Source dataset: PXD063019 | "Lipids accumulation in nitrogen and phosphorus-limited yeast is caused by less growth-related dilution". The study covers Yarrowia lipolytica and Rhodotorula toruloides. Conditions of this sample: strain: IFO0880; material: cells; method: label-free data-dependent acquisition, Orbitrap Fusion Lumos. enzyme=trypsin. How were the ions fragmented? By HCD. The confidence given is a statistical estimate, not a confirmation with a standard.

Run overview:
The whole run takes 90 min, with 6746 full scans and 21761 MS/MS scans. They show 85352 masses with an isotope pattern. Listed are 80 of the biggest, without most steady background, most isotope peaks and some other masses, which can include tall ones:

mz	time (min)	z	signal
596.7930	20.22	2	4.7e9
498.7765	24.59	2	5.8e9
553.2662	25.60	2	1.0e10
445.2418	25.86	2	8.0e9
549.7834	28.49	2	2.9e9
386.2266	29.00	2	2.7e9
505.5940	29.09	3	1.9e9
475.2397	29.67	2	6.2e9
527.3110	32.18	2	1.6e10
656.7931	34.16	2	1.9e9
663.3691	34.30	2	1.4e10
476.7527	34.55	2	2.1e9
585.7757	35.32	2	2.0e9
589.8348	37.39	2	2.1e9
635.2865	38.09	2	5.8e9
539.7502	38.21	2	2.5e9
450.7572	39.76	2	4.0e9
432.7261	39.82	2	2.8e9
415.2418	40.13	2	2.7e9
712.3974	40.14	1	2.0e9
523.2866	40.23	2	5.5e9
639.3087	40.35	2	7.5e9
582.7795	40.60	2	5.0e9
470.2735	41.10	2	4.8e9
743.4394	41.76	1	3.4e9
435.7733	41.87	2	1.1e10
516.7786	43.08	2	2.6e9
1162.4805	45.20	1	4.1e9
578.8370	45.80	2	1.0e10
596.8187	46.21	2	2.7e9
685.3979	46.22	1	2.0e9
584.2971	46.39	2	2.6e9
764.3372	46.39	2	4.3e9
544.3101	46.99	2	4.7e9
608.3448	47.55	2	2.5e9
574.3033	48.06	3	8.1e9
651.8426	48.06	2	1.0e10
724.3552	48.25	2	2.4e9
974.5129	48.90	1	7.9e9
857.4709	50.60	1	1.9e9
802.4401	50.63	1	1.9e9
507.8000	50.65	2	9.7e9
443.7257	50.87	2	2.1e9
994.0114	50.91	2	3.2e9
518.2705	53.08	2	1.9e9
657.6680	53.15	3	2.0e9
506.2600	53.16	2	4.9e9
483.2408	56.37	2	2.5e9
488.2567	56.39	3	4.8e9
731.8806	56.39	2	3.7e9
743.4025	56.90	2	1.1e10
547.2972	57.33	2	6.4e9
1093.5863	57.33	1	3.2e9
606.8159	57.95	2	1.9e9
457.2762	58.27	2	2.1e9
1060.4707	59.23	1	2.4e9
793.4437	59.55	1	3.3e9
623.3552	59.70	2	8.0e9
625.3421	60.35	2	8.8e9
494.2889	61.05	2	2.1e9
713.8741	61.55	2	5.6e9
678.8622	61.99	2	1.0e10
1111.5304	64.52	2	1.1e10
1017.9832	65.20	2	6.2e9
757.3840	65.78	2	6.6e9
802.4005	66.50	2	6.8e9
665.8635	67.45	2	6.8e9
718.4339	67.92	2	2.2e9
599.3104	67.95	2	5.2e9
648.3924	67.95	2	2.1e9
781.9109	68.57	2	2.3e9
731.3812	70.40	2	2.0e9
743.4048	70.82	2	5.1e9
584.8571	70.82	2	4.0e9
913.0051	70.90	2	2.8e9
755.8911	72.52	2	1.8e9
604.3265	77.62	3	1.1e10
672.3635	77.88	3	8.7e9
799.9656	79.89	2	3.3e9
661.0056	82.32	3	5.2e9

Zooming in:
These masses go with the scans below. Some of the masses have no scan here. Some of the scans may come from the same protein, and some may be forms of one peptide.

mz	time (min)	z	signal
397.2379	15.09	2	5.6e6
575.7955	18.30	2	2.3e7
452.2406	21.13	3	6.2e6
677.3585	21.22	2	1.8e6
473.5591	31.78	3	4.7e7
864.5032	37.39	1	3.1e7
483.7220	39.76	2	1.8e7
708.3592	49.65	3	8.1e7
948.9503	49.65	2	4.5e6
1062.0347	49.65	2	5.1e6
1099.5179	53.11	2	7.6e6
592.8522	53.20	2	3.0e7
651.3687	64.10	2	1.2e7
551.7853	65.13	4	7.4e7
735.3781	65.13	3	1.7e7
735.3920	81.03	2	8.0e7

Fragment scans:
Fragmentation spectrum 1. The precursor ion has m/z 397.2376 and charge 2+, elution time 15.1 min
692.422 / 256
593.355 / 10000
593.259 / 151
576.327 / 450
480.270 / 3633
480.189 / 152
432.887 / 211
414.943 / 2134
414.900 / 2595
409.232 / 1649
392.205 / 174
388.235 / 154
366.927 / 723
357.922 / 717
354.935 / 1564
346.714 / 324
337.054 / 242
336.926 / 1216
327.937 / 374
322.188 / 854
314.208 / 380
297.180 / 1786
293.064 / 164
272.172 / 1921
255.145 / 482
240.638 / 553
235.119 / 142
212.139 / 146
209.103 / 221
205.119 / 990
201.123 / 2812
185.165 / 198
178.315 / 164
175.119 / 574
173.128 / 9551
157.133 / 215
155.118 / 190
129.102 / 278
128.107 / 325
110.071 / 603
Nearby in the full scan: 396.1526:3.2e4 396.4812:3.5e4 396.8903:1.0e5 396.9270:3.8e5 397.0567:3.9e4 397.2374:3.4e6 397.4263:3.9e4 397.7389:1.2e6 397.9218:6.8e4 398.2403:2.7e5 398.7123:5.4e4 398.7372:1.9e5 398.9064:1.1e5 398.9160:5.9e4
Explained peaks: 110.071 H immonium, 173.128 a2, 175.119 y1, 201.123 b2, 209.103 internal-AH, 235.119 internal-HP, 240.638 y4²⁺, 255.145 y2-NH3, 272.172 y2, 297.180 y5²⁺, 314.208 b3, 322.188 internal-LAH, 346.714 y6²⁺, 388.235 precursor-H2O²⁺, 392.205 y3-NH3, 409.232 y3, 480.270 y4, 576.327 y5-NH3, 593.355 y5, 692.422 y6
ID: TVLAHPR (very likely)
Source protein: Ribosomal protein S9/S16-domain containing protein (FGENESH: predicted gene_3.396, A0A0K3C8M3)

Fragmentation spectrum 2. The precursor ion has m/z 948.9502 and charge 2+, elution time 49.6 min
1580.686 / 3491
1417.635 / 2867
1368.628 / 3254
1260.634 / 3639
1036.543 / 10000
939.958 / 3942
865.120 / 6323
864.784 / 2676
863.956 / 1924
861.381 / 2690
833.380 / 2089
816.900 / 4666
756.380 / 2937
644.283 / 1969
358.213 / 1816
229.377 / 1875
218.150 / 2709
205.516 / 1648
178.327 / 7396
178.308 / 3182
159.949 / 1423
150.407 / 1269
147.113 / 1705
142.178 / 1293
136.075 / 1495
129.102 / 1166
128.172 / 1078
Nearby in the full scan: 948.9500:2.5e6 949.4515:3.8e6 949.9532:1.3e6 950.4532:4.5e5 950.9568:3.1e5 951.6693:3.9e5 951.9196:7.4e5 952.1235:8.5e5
Explained peaks: 129.102 y1-H2O, 136.075 Y immonium, 147.113 y1, 218.150 y2, 816.900 y16²⁺, 833.380 a8, 861.381 b8, 939.958 precursor-H2O²⁺, 1036.543 y10, 1260.634 y12, 1417.635 b14, 1580.686 b15
ID: TYTGDVSHPSTAAEYVAK (very likely)
Source protein: BY PROTMAP: gi|472584702|gb|EMS22288.1| 3-alpha(Or 20-beta)-hydroxysteroid dehydrogenase [Rhodosporidium toruloides NP11] gi|647399191|emb|CDR43724.1| RHTO0S08e04940g1_1 [Rhodosporidium toruloides] (FGENESH: predicted gene_5.455, A0A0K3CBB9)

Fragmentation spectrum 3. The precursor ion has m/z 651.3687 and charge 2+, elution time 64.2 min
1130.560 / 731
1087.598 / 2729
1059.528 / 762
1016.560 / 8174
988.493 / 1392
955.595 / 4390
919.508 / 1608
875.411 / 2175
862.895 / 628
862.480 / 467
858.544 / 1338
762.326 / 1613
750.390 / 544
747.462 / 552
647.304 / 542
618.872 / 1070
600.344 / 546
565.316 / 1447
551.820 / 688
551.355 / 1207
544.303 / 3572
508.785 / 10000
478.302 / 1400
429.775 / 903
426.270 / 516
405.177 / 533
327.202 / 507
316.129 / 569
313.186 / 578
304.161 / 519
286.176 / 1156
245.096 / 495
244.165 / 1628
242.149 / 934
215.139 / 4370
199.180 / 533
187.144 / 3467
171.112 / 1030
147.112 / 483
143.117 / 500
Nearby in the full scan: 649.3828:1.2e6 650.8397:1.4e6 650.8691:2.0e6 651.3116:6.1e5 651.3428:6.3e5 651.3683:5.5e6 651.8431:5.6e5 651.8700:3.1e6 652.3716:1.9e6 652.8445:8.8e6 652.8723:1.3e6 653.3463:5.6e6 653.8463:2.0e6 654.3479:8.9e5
Explained peaks: 147.112 y1, 187.144 a2, 215.139 b2, 286.176 b3, 508.785 y10²⁺, 544.303 y11²⁺, 747.462 y7, 862.480 y8, 919.508 y9, 1016.560 y10, 1087.598 y11
ID: TLAPGDSLSISLK (near certain)
Source protein: ER-Golgi trafficking TRAPP I complex 85 kDa subunit-domain containing protein (AAT19DRAFT_12343, A0A2T0AG07)
Probable co-eluting peptide: VAAALIDDLDER [z=2] - 171.112 b2, 242.149 b3, 304.161 y2, 313.186 b4, 426.270 b5, 762.326 y6, 875.411 y7, 988.493 y8, 1059.528 y9, 1130.560 y10

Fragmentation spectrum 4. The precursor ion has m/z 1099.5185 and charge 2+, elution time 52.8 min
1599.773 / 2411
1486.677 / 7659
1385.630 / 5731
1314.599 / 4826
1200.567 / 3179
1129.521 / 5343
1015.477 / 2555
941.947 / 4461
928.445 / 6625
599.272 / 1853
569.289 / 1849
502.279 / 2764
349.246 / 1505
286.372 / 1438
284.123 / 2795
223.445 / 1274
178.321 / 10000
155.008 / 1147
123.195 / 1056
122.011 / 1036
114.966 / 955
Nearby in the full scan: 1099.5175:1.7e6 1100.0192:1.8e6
Explained peaks: 284.123 internal-PDA, 502.279 y5, 569.289 internal-PDALTA, 599.272 b6, 928.445 y9, 941.947 y19²⁺, 1015.477 y10, 1129.521 y11, 1200.567 y12, 1314.599 y13, 1385.630 y14, 1486.677 y15, 1599.773 y16
ID: SIDPDALTANANSPDVDAQAGR (very likely)
Source protein: Ribosomal protein S9/S16-domain containing protein (FGENESH: predicted gene_3.396, A0A0K3C8M3)

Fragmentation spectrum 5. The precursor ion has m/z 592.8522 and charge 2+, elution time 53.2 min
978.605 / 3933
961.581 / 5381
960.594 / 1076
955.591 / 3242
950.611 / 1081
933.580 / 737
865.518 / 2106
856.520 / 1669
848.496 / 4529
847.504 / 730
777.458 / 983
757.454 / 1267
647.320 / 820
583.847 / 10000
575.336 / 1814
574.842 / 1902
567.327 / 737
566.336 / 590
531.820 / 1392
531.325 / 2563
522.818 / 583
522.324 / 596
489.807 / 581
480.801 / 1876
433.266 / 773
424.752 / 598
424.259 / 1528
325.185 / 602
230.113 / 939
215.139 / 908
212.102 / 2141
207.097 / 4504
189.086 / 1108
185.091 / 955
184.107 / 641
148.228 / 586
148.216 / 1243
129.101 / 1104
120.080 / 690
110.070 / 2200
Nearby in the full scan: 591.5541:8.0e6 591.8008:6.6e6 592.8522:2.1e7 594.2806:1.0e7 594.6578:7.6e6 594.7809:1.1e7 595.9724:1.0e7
Explained peaks: 189.086 y2-H2O, 207.097 y2, 212.102 b2-H2O, 215.139 internal-LT, 230.113 b2, 424.259 b8-H2O²⁺, 424.752 b8-NH3²⁺, 433.266 b8²⁺, 480.801 b9-H2O²⁺, 489.807 b9²⁺, 531.325 b10-H2O²⁺, 531.820 b10-NH3²⁺, 566.336 b5-H2O, 567.327 b5-NH3, 583.847 precursor-H2O²⁺, 757.454 y7, 777.458 b7-NH3, 847.504 b8-H2O, 848.496 b8-NH3, 856.520 y8, 865.518 b8, 950.611 a9, 955.591 y9, 960.594 b9-H2O, 961.581 b9-NH3, 978.605 b9
ID: QTVVRPLALTS (near certain)
Source protein: Ribosomal protein S9/S16-domain containing protein (FGENESH: predicted gene_3.396, A0A0K3C8M3)

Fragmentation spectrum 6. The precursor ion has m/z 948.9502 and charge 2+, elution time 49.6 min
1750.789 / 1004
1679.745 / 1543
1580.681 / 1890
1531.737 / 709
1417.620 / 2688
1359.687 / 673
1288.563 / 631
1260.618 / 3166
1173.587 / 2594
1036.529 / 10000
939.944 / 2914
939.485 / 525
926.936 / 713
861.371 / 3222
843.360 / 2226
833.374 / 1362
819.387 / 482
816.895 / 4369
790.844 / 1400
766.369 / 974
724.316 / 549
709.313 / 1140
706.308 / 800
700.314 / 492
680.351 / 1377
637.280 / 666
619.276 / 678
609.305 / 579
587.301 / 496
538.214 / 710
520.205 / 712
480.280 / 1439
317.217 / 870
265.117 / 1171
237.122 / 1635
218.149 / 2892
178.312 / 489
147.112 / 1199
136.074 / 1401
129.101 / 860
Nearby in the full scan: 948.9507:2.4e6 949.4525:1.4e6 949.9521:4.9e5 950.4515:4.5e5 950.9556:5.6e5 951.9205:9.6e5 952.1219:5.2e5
The same precursor as scan 2 and at about the same time. Recurring here: scan 2's b8, b14, b15, y1, y2, y10, y12 and y16²⁺.
Explained peaks: 129.101 y1-H2O, 136.074 Y immonium, 147.112 y1, 218.149 y2, 237.122 a2, 265.117 b2, 317.217 y3, 480.280 y4, 520.205 b5-H2O, 538.214 b5, 587.301 y11²⁺, 619.276 b6-H2O, 637.280 b6, 700.314 b14-H2O²⁺, 706.308 b7-H2O, 709.313 b14²⁺, 724.316 b7, 766.369 y15²⁺, 790.844 b15²⁺, 816.895 y16²⁺, 833.374 a8, 843.360 b8-H2O, 861.371 b8, 939.944 precursor-H2O²⁺, 1036.529 y10, 1173.587 y11, 1260.618 y12, 1359.687 y13, 1417.620 b14, 1531.737 y15, 1580.681 b15, 1679.745 b16, 1750.789 b17
ID: TYTGDVSHPSTAAEYVAK (near certain)
Source protein: BY PROTMAP: gi|472584702|gb|EMS22288.1| 3-alpha(Or 20-beta)-hydroxysteroid dehydrogenase [Rhodosporidium toruloides NP11] gi|647399191|emb|CDR43724.1| RHTO0S08e04940g1_1 [Rhodosporidium toruloides] (FGENESH: predicted gene_5.455, A0A0K3CBB9)

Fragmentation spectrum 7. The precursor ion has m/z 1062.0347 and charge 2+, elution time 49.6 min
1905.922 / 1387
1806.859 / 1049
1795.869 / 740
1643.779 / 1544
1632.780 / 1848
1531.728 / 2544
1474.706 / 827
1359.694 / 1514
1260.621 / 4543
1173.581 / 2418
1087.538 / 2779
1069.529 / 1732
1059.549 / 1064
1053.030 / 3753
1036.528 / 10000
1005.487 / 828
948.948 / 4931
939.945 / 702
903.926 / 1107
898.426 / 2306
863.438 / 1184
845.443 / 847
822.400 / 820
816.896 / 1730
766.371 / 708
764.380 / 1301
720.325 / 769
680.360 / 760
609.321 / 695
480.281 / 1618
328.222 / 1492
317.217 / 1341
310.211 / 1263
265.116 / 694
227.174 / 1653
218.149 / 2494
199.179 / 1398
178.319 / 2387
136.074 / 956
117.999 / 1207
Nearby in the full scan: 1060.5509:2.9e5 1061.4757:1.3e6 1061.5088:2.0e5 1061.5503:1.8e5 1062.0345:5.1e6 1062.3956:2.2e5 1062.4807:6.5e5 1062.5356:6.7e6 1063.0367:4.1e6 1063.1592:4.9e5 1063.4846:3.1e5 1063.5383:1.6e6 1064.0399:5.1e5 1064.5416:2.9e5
Against scan 2, the neutral mass is about 226.17 Da heavier. The two peak together, so the shorter may have broken off the longer in the ion source. Shared peaks include that scan's y2, y10, y12 and y16²⁺. Moved by the same mass: that scan's b8 to 1087.538 (b10 here), b14 to 1643.779 (b16 here), b15 to 1806.859 (b17 here).
Explained peaks: 136.074 Y immonium, 199.179 a2, 218.149 y2, 227.174 b2, 265.116 internal-TY, 310.211 b3-H2O, 317.217 y3, 328.222 b3, 480.281 y4, 609.321 y5, 680.360 y6, 764.380 b7, 766.371 y15²⁺, 816.896 y16²⁺, 822.400 b16²⁺, 845.443 b8-H2O, 863.438 b8, 898.426 y17²⁺, 903.926 b17²⁺, 939.945 y18-H2O²⁺, 948.948 y18²⁺, 1005.487 y19²⁺, 1036.528 y10, 1053.030 precursor-H2O²⁺, 1059.549 a10, 1069.529 b10-H2O, 1087.538 b10, 1173.581 y11, 1260.621 y12, 1359.694 y13, 1474.706 y14, 1531.728 y15, 1632.780 y16, 1643.779 b16, 1795.869 y17, 1806.859 b17, 1905.922 b18
ID: ILTYTGDVSHPSTAAEYVAK (near certain)
Source protein: BY PROTMAP: gi|472584702|gb|EMS22288.1| 3-alpha(Or 20-beta)-hydroxysteroid dehydrogenase [Rhodosporidium toruloides NP11] gi|647399191|emb|CDR43724.1| RHTO0S08e04940g1_1 [Rhodosporidium toruloides] (FGENESH: predicted gene_5.455, A0A0K3CBB9)

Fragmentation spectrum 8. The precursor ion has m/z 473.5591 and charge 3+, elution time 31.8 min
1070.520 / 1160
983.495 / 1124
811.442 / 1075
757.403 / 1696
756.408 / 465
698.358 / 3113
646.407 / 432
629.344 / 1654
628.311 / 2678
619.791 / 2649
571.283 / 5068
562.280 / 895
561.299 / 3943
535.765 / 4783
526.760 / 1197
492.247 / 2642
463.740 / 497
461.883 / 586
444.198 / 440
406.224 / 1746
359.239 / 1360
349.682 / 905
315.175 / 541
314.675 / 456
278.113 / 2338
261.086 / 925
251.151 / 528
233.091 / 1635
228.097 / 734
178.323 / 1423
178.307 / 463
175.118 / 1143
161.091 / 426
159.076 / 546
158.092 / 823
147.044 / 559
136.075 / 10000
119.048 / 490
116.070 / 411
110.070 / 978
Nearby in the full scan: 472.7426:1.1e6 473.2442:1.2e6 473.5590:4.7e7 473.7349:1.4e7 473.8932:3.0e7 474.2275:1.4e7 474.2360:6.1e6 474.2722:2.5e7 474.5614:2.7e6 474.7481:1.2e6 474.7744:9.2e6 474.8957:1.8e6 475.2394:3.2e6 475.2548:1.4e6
Explained peaks: 110.070 H immonium, 136.075 Y immonium, 158.092 y1-NH3, 159.076 internal-AS, 175.118 y1, 251.151 internal-LH, 261.086 b2-NH3, 278.113 b2, 349.682 y6²⁺, 359.239 y3, 406.224 y7²⁺, 463.740 y8²⁺, 492.247 y9²⁺, 526.760 y10-H2O²⁺, 535.765 y10²⁺, 561.299 y5, 562.280 y11-H2O²⁺, 571.283 y11²⁺, 619.791 y12-NH3²⁺, 628.311 y12²⁺, 698.358 y6, 811.442 y7, 983.495 y9, 1070.520 y10
ID: YNASGDLHSDIAR (toss-up); or YNASGDLHSDLAR (toss-up)
Source protein: RHTO0S14e04082g1_1 (RHTO0S_14e04082g, A0A061BBZ7)

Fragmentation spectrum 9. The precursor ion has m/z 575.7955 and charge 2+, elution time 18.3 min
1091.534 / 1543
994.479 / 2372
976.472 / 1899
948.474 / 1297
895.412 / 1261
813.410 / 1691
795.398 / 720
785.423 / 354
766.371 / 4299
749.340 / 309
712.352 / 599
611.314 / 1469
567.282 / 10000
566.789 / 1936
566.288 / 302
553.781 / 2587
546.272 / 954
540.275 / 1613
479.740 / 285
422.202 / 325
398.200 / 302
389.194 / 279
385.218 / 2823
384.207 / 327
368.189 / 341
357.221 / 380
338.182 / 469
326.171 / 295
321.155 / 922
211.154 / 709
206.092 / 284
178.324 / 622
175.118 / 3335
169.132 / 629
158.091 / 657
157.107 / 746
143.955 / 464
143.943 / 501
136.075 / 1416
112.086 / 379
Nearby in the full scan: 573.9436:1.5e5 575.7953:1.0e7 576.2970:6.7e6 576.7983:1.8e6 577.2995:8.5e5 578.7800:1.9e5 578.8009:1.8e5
Explained peaks: 112.086 R-NH3 immonium, 136.075 Y immonium, 157.107 y1-H2O, 158.091 y1-NH3, 175.118 y1, 321.155 y2-NH3, 326.171 internal-VEP, 338.182 y2, 357.221 a3, 368.189 b3-NH3, 385.218 b3, 398.200 b7-H2O²⁺, 422.202 y3-NH3, 540.275 y4, 566.789 precursor-H2O²⁺, 567.282 precursor-NH3²⁺, 611.314 b5, 712.352 b6, 749.340 y6-NH3, 766.371 y6, 795.398 b7-H2O, 813.410 b7, 895.412 y7, 948.474 a8, 976.472 b8, 994.479 y8
ID: RVEPETTYR (near certain)
Source protein: Ribosomal protein S9/S16-domain containing protein (FGENESH: predicted gene_3.396, A0A0K3C8M3)

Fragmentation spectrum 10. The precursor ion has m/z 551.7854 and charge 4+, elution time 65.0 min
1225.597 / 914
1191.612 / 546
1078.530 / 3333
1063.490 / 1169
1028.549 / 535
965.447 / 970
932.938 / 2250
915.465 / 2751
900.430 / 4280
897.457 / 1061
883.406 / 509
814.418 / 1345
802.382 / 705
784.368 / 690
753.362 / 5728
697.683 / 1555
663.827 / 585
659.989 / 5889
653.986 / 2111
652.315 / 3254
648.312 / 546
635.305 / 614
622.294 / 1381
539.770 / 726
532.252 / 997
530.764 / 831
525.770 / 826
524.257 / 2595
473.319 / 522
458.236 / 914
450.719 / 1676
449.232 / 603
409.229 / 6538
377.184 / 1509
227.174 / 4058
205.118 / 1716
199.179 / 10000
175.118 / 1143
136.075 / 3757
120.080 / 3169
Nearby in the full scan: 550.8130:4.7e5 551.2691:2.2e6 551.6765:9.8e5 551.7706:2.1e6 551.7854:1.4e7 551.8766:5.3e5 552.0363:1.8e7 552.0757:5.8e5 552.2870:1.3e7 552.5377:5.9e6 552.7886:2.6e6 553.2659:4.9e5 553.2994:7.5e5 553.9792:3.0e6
Explained peaks: 120.080 F immonium, 136.075 Y immonium, 175.118 y1, 199.179 a2, 205.118 y3²⁺, 227.174 b2, 377.184 y6²⁺, 409.229 y3, 450.719 y7²⁺, 524.257 y4, 532.252 y8²⁺, 622.294 y15³⁺, 652.315 y5, 659.989 y16³⁺, 697.683 y17³⁺, 753.362 y6, 883.406 y7-NH3, 900.430 y7, 932.938 y15²⁺, 1063.490 y8
ID: IIINDRPFATYFTQDPHR (near certain)
Source protein: Ribosomal protein S9/S16-domain containing protein (FGENESH: predicted gene_3.396, A0A0K3C8M3)

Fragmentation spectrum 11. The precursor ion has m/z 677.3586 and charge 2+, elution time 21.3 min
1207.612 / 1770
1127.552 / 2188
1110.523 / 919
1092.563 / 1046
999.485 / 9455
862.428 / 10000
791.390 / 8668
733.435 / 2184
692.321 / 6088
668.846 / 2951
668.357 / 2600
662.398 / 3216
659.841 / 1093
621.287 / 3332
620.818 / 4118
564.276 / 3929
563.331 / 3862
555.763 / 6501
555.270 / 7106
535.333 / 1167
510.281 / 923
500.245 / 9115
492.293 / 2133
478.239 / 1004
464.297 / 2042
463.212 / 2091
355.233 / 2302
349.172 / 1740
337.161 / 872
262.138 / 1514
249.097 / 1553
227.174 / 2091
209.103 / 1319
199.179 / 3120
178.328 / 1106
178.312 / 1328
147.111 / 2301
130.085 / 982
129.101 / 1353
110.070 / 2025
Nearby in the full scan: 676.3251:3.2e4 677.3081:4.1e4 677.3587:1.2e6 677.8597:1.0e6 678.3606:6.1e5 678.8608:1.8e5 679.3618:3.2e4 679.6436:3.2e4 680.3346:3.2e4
Explained peaks: 110.070 H immonium, 129.101 y1-H2O, 130.085 y1-NH3, 147.111 y1, 199.179 a2, 209.103 internal-HA, 227.174 b2, 262.138 y2, 337.161 internal-QHA, 349.172 y3, 355.233 b3, 463.212 y4, 464.297 a4, 492.293 b4, 500.245 y10²⁺, 535.333 a5, 555.270 y11-H2O²⁺, 555.763 y11-NH3²⁺, 563.331 b5, 564.276 y11²⁺, 620.818 y12²⁺, 621.287 y6, 662.398 b6, 668.357 precursor-H2O²⁺, 668.846 precursor-NH3²⁺, 692.321 y7, 733.435 b7, 791.390 y8, 862.428 y9, 999.485 y10, 1110.523 y11-NH3, 1127.552 y11, 1207.612 b12
ID: LLQHAVASANSDK (near certain)
Source protein: RHTO0S08e06458g1_1 (RHTO0S_08e06458g, A0A061B1X1)

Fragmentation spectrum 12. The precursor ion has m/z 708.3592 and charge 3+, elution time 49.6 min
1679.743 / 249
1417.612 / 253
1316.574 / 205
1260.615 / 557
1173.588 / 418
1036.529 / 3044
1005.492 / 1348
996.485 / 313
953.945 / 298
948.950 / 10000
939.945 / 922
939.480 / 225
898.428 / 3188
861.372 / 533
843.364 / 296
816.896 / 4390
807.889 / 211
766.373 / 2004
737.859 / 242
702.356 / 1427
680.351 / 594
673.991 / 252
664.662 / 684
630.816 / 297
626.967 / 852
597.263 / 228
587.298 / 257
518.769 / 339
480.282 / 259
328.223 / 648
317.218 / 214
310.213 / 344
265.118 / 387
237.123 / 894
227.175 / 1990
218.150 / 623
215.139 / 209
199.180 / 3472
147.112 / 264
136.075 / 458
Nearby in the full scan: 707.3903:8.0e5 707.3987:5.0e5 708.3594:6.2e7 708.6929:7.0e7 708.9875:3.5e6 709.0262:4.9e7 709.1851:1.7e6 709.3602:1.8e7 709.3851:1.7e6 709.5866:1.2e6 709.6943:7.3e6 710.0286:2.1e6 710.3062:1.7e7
Same neutral mass as scan 7, in a different charge state and at about the same time. Recurring here: scan 7's y10, y11, y12, y15²⁺, y16²⁺, y17²⁺, y18²⁺ and y19²⁺.
Explained peaks: 136.075 Y immonium, 147.112 y1, 199.180 a2, 215.139 internal-LT, 218.150 y2, 227.175 b2, 237.123 internal-TY-CO, 265.118 internal-TY, 310.213 b3-H2O, 317.218 y3, 328.223 b3, 480.282 y4, 518.769 y10²⁺, 587.298 y11²⁺, 630.816 y12²⁺, 702.356 precursor-H2O³⁺, 737.859 y14²⁺, 766.373 y15²⁺, 807.889 y16-H2O²⁺, 816.896 y16²⁺, 898.428 y17²⁺, 939.480 y9, 939.945 y18-H2O²⁺, 948.950 y18²⁺, 996.485 y19-H2O²⁺, 1005.492 y19²⁺, 1036.529 y10, 1173.588 y11, 1260.615 y12
ID: ILTYTGDVSHPSTAAEYVAK (near certain)
Source protein: BY PROTMAP: gi|472584702|gb|EMS22288.1| 3-alpha(Or 20-beta)-hydroxysteroid dehydrogenase [Rhodosporidium toruloides NP11] gi|647399191|emb|CDR43724.1| RHTO0S08e04940g1_1 [Rhodosporidium toruloides] (FGENESH: predicted gene_5.455, A0A0K3CBB9)

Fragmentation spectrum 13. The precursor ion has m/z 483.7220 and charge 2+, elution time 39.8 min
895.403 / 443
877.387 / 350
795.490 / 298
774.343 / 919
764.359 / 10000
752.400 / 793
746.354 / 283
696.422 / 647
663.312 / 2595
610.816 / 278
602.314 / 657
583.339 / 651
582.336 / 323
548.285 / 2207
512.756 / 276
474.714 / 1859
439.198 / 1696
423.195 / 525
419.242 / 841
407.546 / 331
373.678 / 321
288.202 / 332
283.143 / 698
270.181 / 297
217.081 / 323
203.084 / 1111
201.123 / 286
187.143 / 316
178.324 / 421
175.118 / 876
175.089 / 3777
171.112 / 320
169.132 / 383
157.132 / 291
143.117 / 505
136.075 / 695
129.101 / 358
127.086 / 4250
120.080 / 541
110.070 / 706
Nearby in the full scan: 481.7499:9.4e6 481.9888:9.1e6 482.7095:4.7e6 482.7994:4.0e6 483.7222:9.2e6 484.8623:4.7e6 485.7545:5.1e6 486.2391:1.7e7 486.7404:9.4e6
Explained peaks: 175.089 a2, 175.118 y1, 203.084 b2, 217.081 internal-TD, 288.202 y2, 373.678 y6-H2O²⁺, 419.242 y3, 439.198 y7-H2O²⁺, 474.714 precursor-H2O²⁺, 548.285 y4, 663.312 y5, 746.354 y6-H2O, 764.359 y6, 877.387 y7-H2O, 895.403 y7
ID: AMTDEMLR (near certain)
Source protein: ER-Golgi trafficking TRAPP I complex 85 kDa subunit-domain containing protein (AAT19DRAFT_12343, A0A2T0AG07)

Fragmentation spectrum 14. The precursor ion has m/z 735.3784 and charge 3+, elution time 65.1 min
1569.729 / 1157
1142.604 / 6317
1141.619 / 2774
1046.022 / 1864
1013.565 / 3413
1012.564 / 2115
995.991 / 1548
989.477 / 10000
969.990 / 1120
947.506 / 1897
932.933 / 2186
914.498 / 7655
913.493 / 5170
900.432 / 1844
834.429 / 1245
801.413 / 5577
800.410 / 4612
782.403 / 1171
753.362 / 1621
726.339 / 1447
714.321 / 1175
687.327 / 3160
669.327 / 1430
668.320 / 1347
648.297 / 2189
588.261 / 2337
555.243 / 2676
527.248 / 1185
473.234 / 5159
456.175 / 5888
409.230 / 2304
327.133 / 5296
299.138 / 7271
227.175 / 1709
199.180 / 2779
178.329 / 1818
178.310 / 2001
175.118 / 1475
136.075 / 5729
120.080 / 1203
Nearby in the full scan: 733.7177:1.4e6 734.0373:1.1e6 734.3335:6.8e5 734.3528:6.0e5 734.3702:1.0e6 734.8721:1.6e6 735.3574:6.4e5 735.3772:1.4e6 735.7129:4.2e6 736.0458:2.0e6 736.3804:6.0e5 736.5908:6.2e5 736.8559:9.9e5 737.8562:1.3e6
The same neutral mass as scan 10, at another charge and at about the same time. The peaks in common include scan 10's b2, y1, y3, y6, y7 and y15²⁺.
Explained peaks: 120.080 F immonium, 136.075 Y immonium, 175.118 y1, 199.180 a2, 227.175 b2, 409.230 y3, 753.362 y6, 900.432 y7, 932.933 y15²⁺, 989.477 y16²⁺, 1046.022 y17²⁺
ID: IIINDRPFATYFTQDPHR (very likely)
Source protein: Ribosomal protein S9/S16-domain containing protein (FGENESH: predicted gene_3.396, A0A0K3C8M3)

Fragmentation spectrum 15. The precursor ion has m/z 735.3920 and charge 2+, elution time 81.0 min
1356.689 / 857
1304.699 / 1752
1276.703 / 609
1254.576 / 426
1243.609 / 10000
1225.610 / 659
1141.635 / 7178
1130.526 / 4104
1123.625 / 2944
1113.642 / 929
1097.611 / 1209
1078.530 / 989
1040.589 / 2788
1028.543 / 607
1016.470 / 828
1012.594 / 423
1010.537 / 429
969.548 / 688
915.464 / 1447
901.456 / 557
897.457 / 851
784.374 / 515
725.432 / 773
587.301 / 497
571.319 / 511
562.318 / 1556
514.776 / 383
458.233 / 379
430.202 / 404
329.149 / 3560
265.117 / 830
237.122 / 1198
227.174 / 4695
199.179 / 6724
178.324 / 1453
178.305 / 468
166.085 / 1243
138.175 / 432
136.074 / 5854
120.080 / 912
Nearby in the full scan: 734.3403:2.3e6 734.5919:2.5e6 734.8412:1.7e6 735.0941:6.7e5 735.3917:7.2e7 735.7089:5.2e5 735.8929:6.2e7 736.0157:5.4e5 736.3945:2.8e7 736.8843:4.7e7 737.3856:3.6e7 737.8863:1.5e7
Compared with scan 10, the neutral mass is about 734.34 Da lighter. Recurring here: that scan's b2. Moved by the same mass: scan 10's y7 to 166.085 (y1 here), y8 to 329.149 (y2 here).
Explained peaks: 120.080 F immonium, 136.074 Y immonium, 166.085 y1, 199.179 a2, 227.174 b2, 237.122 internal-TY-CO, 265.117 internal-TY, 329.149 y2, 430.202 y3, 562.318 b10-H2O²⁺, 571.319 b10²⁺, 725.432 b6, 901.456 y7, 969.548 b8, 1012.594 a9, 1016.470 y8, 1040.589 b9, 1113.642 a10, 1123.625 b10-H2O, 1130.526 y9, 1141.635 b10, 1225.610 y10-H2O, 1243.609 y10, 1276.703 a11, 1304.699 b11, 1356.689 y11
ID: IIINDRPFATYF (near certain)
Source protein: Ribosomal protein S9/S16-domain containing protein (FGENESH: predicted gene_3.396, A0A0K3C8M3)

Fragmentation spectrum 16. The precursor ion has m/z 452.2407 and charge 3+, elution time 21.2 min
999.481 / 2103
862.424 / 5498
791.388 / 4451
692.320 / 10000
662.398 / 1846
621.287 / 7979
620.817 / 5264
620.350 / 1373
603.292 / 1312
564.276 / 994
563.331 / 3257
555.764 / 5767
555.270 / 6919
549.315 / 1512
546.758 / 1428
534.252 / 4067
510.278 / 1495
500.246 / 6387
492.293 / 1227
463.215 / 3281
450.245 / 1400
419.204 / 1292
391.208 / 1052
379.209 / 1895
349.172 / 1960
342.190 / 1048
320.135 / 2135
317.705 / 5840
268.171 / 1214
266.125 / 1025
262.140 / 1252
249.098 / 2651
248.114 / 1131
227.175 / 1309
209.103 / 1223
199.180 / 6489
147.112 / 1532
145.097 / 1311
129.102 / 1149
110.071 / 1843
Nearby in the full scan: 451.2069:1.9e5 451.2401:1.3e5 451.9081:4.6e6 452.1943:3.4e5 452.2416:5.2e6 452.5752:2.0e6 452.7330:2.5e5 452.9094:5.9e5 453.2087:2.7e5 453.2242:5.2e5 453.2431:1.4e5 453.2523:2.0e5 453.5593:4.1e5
Explained peaks: 110.071 H immonium, 129.102 y1-H2O, 147.112 y1, 199.180 a2, 209.103 internal-HA, 227.175 b2, 262.140 y2, 266.125 internal-QH, 349.172 y3, 379.209 internal-LQH, 450.245 internal-LQHA, 463.215 y4, 492.293 b4, 500.246 y10²⁺, 534.252 y5, 555.270 y11-H2O²⁺, 555.764 y11-NH3²⁺, 563.331 b5, 564.276 y11²⁺, 620.817 y12²⁺, 621.287 y6, 662.398 b6, 692.320 y7, 791.388 y8, 862.424 y9, 999.481 y10
ID: LLQHAVASANSDK via the M+1 peak (near certain)
Source protein: RHTO0S08e06458g1_1 (RHTO0S_08e06458g, A0A061B1X1)

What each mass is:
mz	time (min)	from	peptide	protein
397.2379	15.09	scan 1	TVLAHPR	Ribosomal protein S9/S16-domain containing protein (A0A0K3C8M3)
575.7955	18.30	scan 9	RVEPETTYR	Ribosomal protein S9/S16-domain containing protein (A0A0K3C8M3)
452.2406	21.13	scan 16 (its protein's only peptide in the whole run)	LLQHAVASANSDK via the M+1 peak	RHTO0S08e06458g1_1 (A0A061B1X1) (rests on one peptide)
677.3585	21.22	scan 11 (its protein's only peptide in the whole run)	LLQHAVASANSDK	RHTO0S08e06458g1_1 (A0A061B1X1) (rests on one peptide)
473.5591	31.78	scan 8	YNASGDLHSDIAR (I or L uncertain)	RHTO0S14e04082g1_1 (A0A061BBZ7)
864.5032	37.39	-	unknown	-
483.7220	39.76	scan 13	AMTDEMLR	ER-Golgi trafficking TRAPP I complex 85 kDa subunit-domain containing protein (A0A2T0AG07)
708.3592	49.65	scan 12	ILTYTGDVSHPSTAAEYVAK	BY PROTMAP: gi|472584702|gb|EMS22288.1| 3-alpha(Or 20-beta)-hydroxysteroid dehydrogenase [Rhodosporidium toruloides NP11] gi|647399191|emb|CDR43724.1| RHTO0S08e04940g1_1 [Rhodosporidium toruloides] (A0A0K3CBB9)
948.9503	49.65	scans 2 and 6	TYTGDVSHPSTAAEYVAK	BY PROTMAP: gi|472584702|gb|EMS22288.1| 3-alpha(Or 20-beta)-hydroxysteroid dehydrogenase [Rhodosporidium toruloides NP11] gi|647399191|emb|CDR43724.1| RHTO0S08e04940g1_1 [Rhodosporidium toruloides] (A0A0K3CBB9)
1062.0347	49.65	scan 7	ILTYTGDVSHPSTAAEYVAK	BY PROTMAP: gi|472584702|gb|EMS22288.1| 3-alpha(Or 20-beta)-hydroxysteroid dehydrogenase [Rhodosporidium toruloides NP11] gi|647399191|emb|CDR43724.1| RHTO0S08e04940g1_1 [Rhodosporidium toruloides] (A0A0K3CBB9)
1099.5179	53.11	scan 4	SIDPDALTANANSPDVDAQAGR	Ribosomal protein S9/S16-domain containing protein (A0A0K3C8M3)
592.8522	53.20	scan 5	QTVVRPLALTS	Ribosomal protein S9/S16-domain containing protein (A0A0K3C8M3)
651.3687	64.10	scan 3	TLAPGDSLSISLK	ER-Golgi trafficking TRAPP I complex 85 kDa subunit-domain containing protein (A0A2T0AG07)
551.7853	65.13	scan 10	IIINDRPFATYFTQDPHR	Ribosomal protein S9/S16-domain containing protein (A0A0K3C8M3)
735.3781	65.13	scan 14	IIINDRPFATYFTQDPHR	Ribosomal protein S9/S16-domain containing protein (A0A0K3C8M3)
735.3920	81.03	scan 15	IIINDRPFATYF	Ribosomal protein S9/S16-domain containing protein (A0A0K3C8M3)

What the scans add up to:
- Scans 1, 4, 5, 9, 10, 14 and 15: 6 peptides of Ribosomal protein S9/S16-domain containing protein (FGENESH: predicted gene_3.396, A0A0K3C8M3). These scans cover residues 90-118, 284-312 and 356-364 of its 399 residues.
- Scans 2, 6, 7 and 12: 2 peptides of BY PROTMAP: gi|472584702|gb|EMS22288.1| 3-alpha(Or 20-beta)-hydroxysteroid dehydrogenase [Rhodosporidium toruloides NP11] gi|647399191|emb|CDR43724.1| RHTO0S08e04940g1_1 [Rhodosporidium toruloides] (FGENESH: predicted gene_5.455, A0A0K3CBB9). These scans cover residues 62-81 of its 256 residues.
- Scans 3 and 13: 2 peptides of ER-Golgi trafficking TRAPP I complex 85 kDa subunit-domain containing protein (AAT19DRAFT_12343, A0A2T0AG07). These scans cover residues 831-838 and 1072-1084 of its 1515 residues.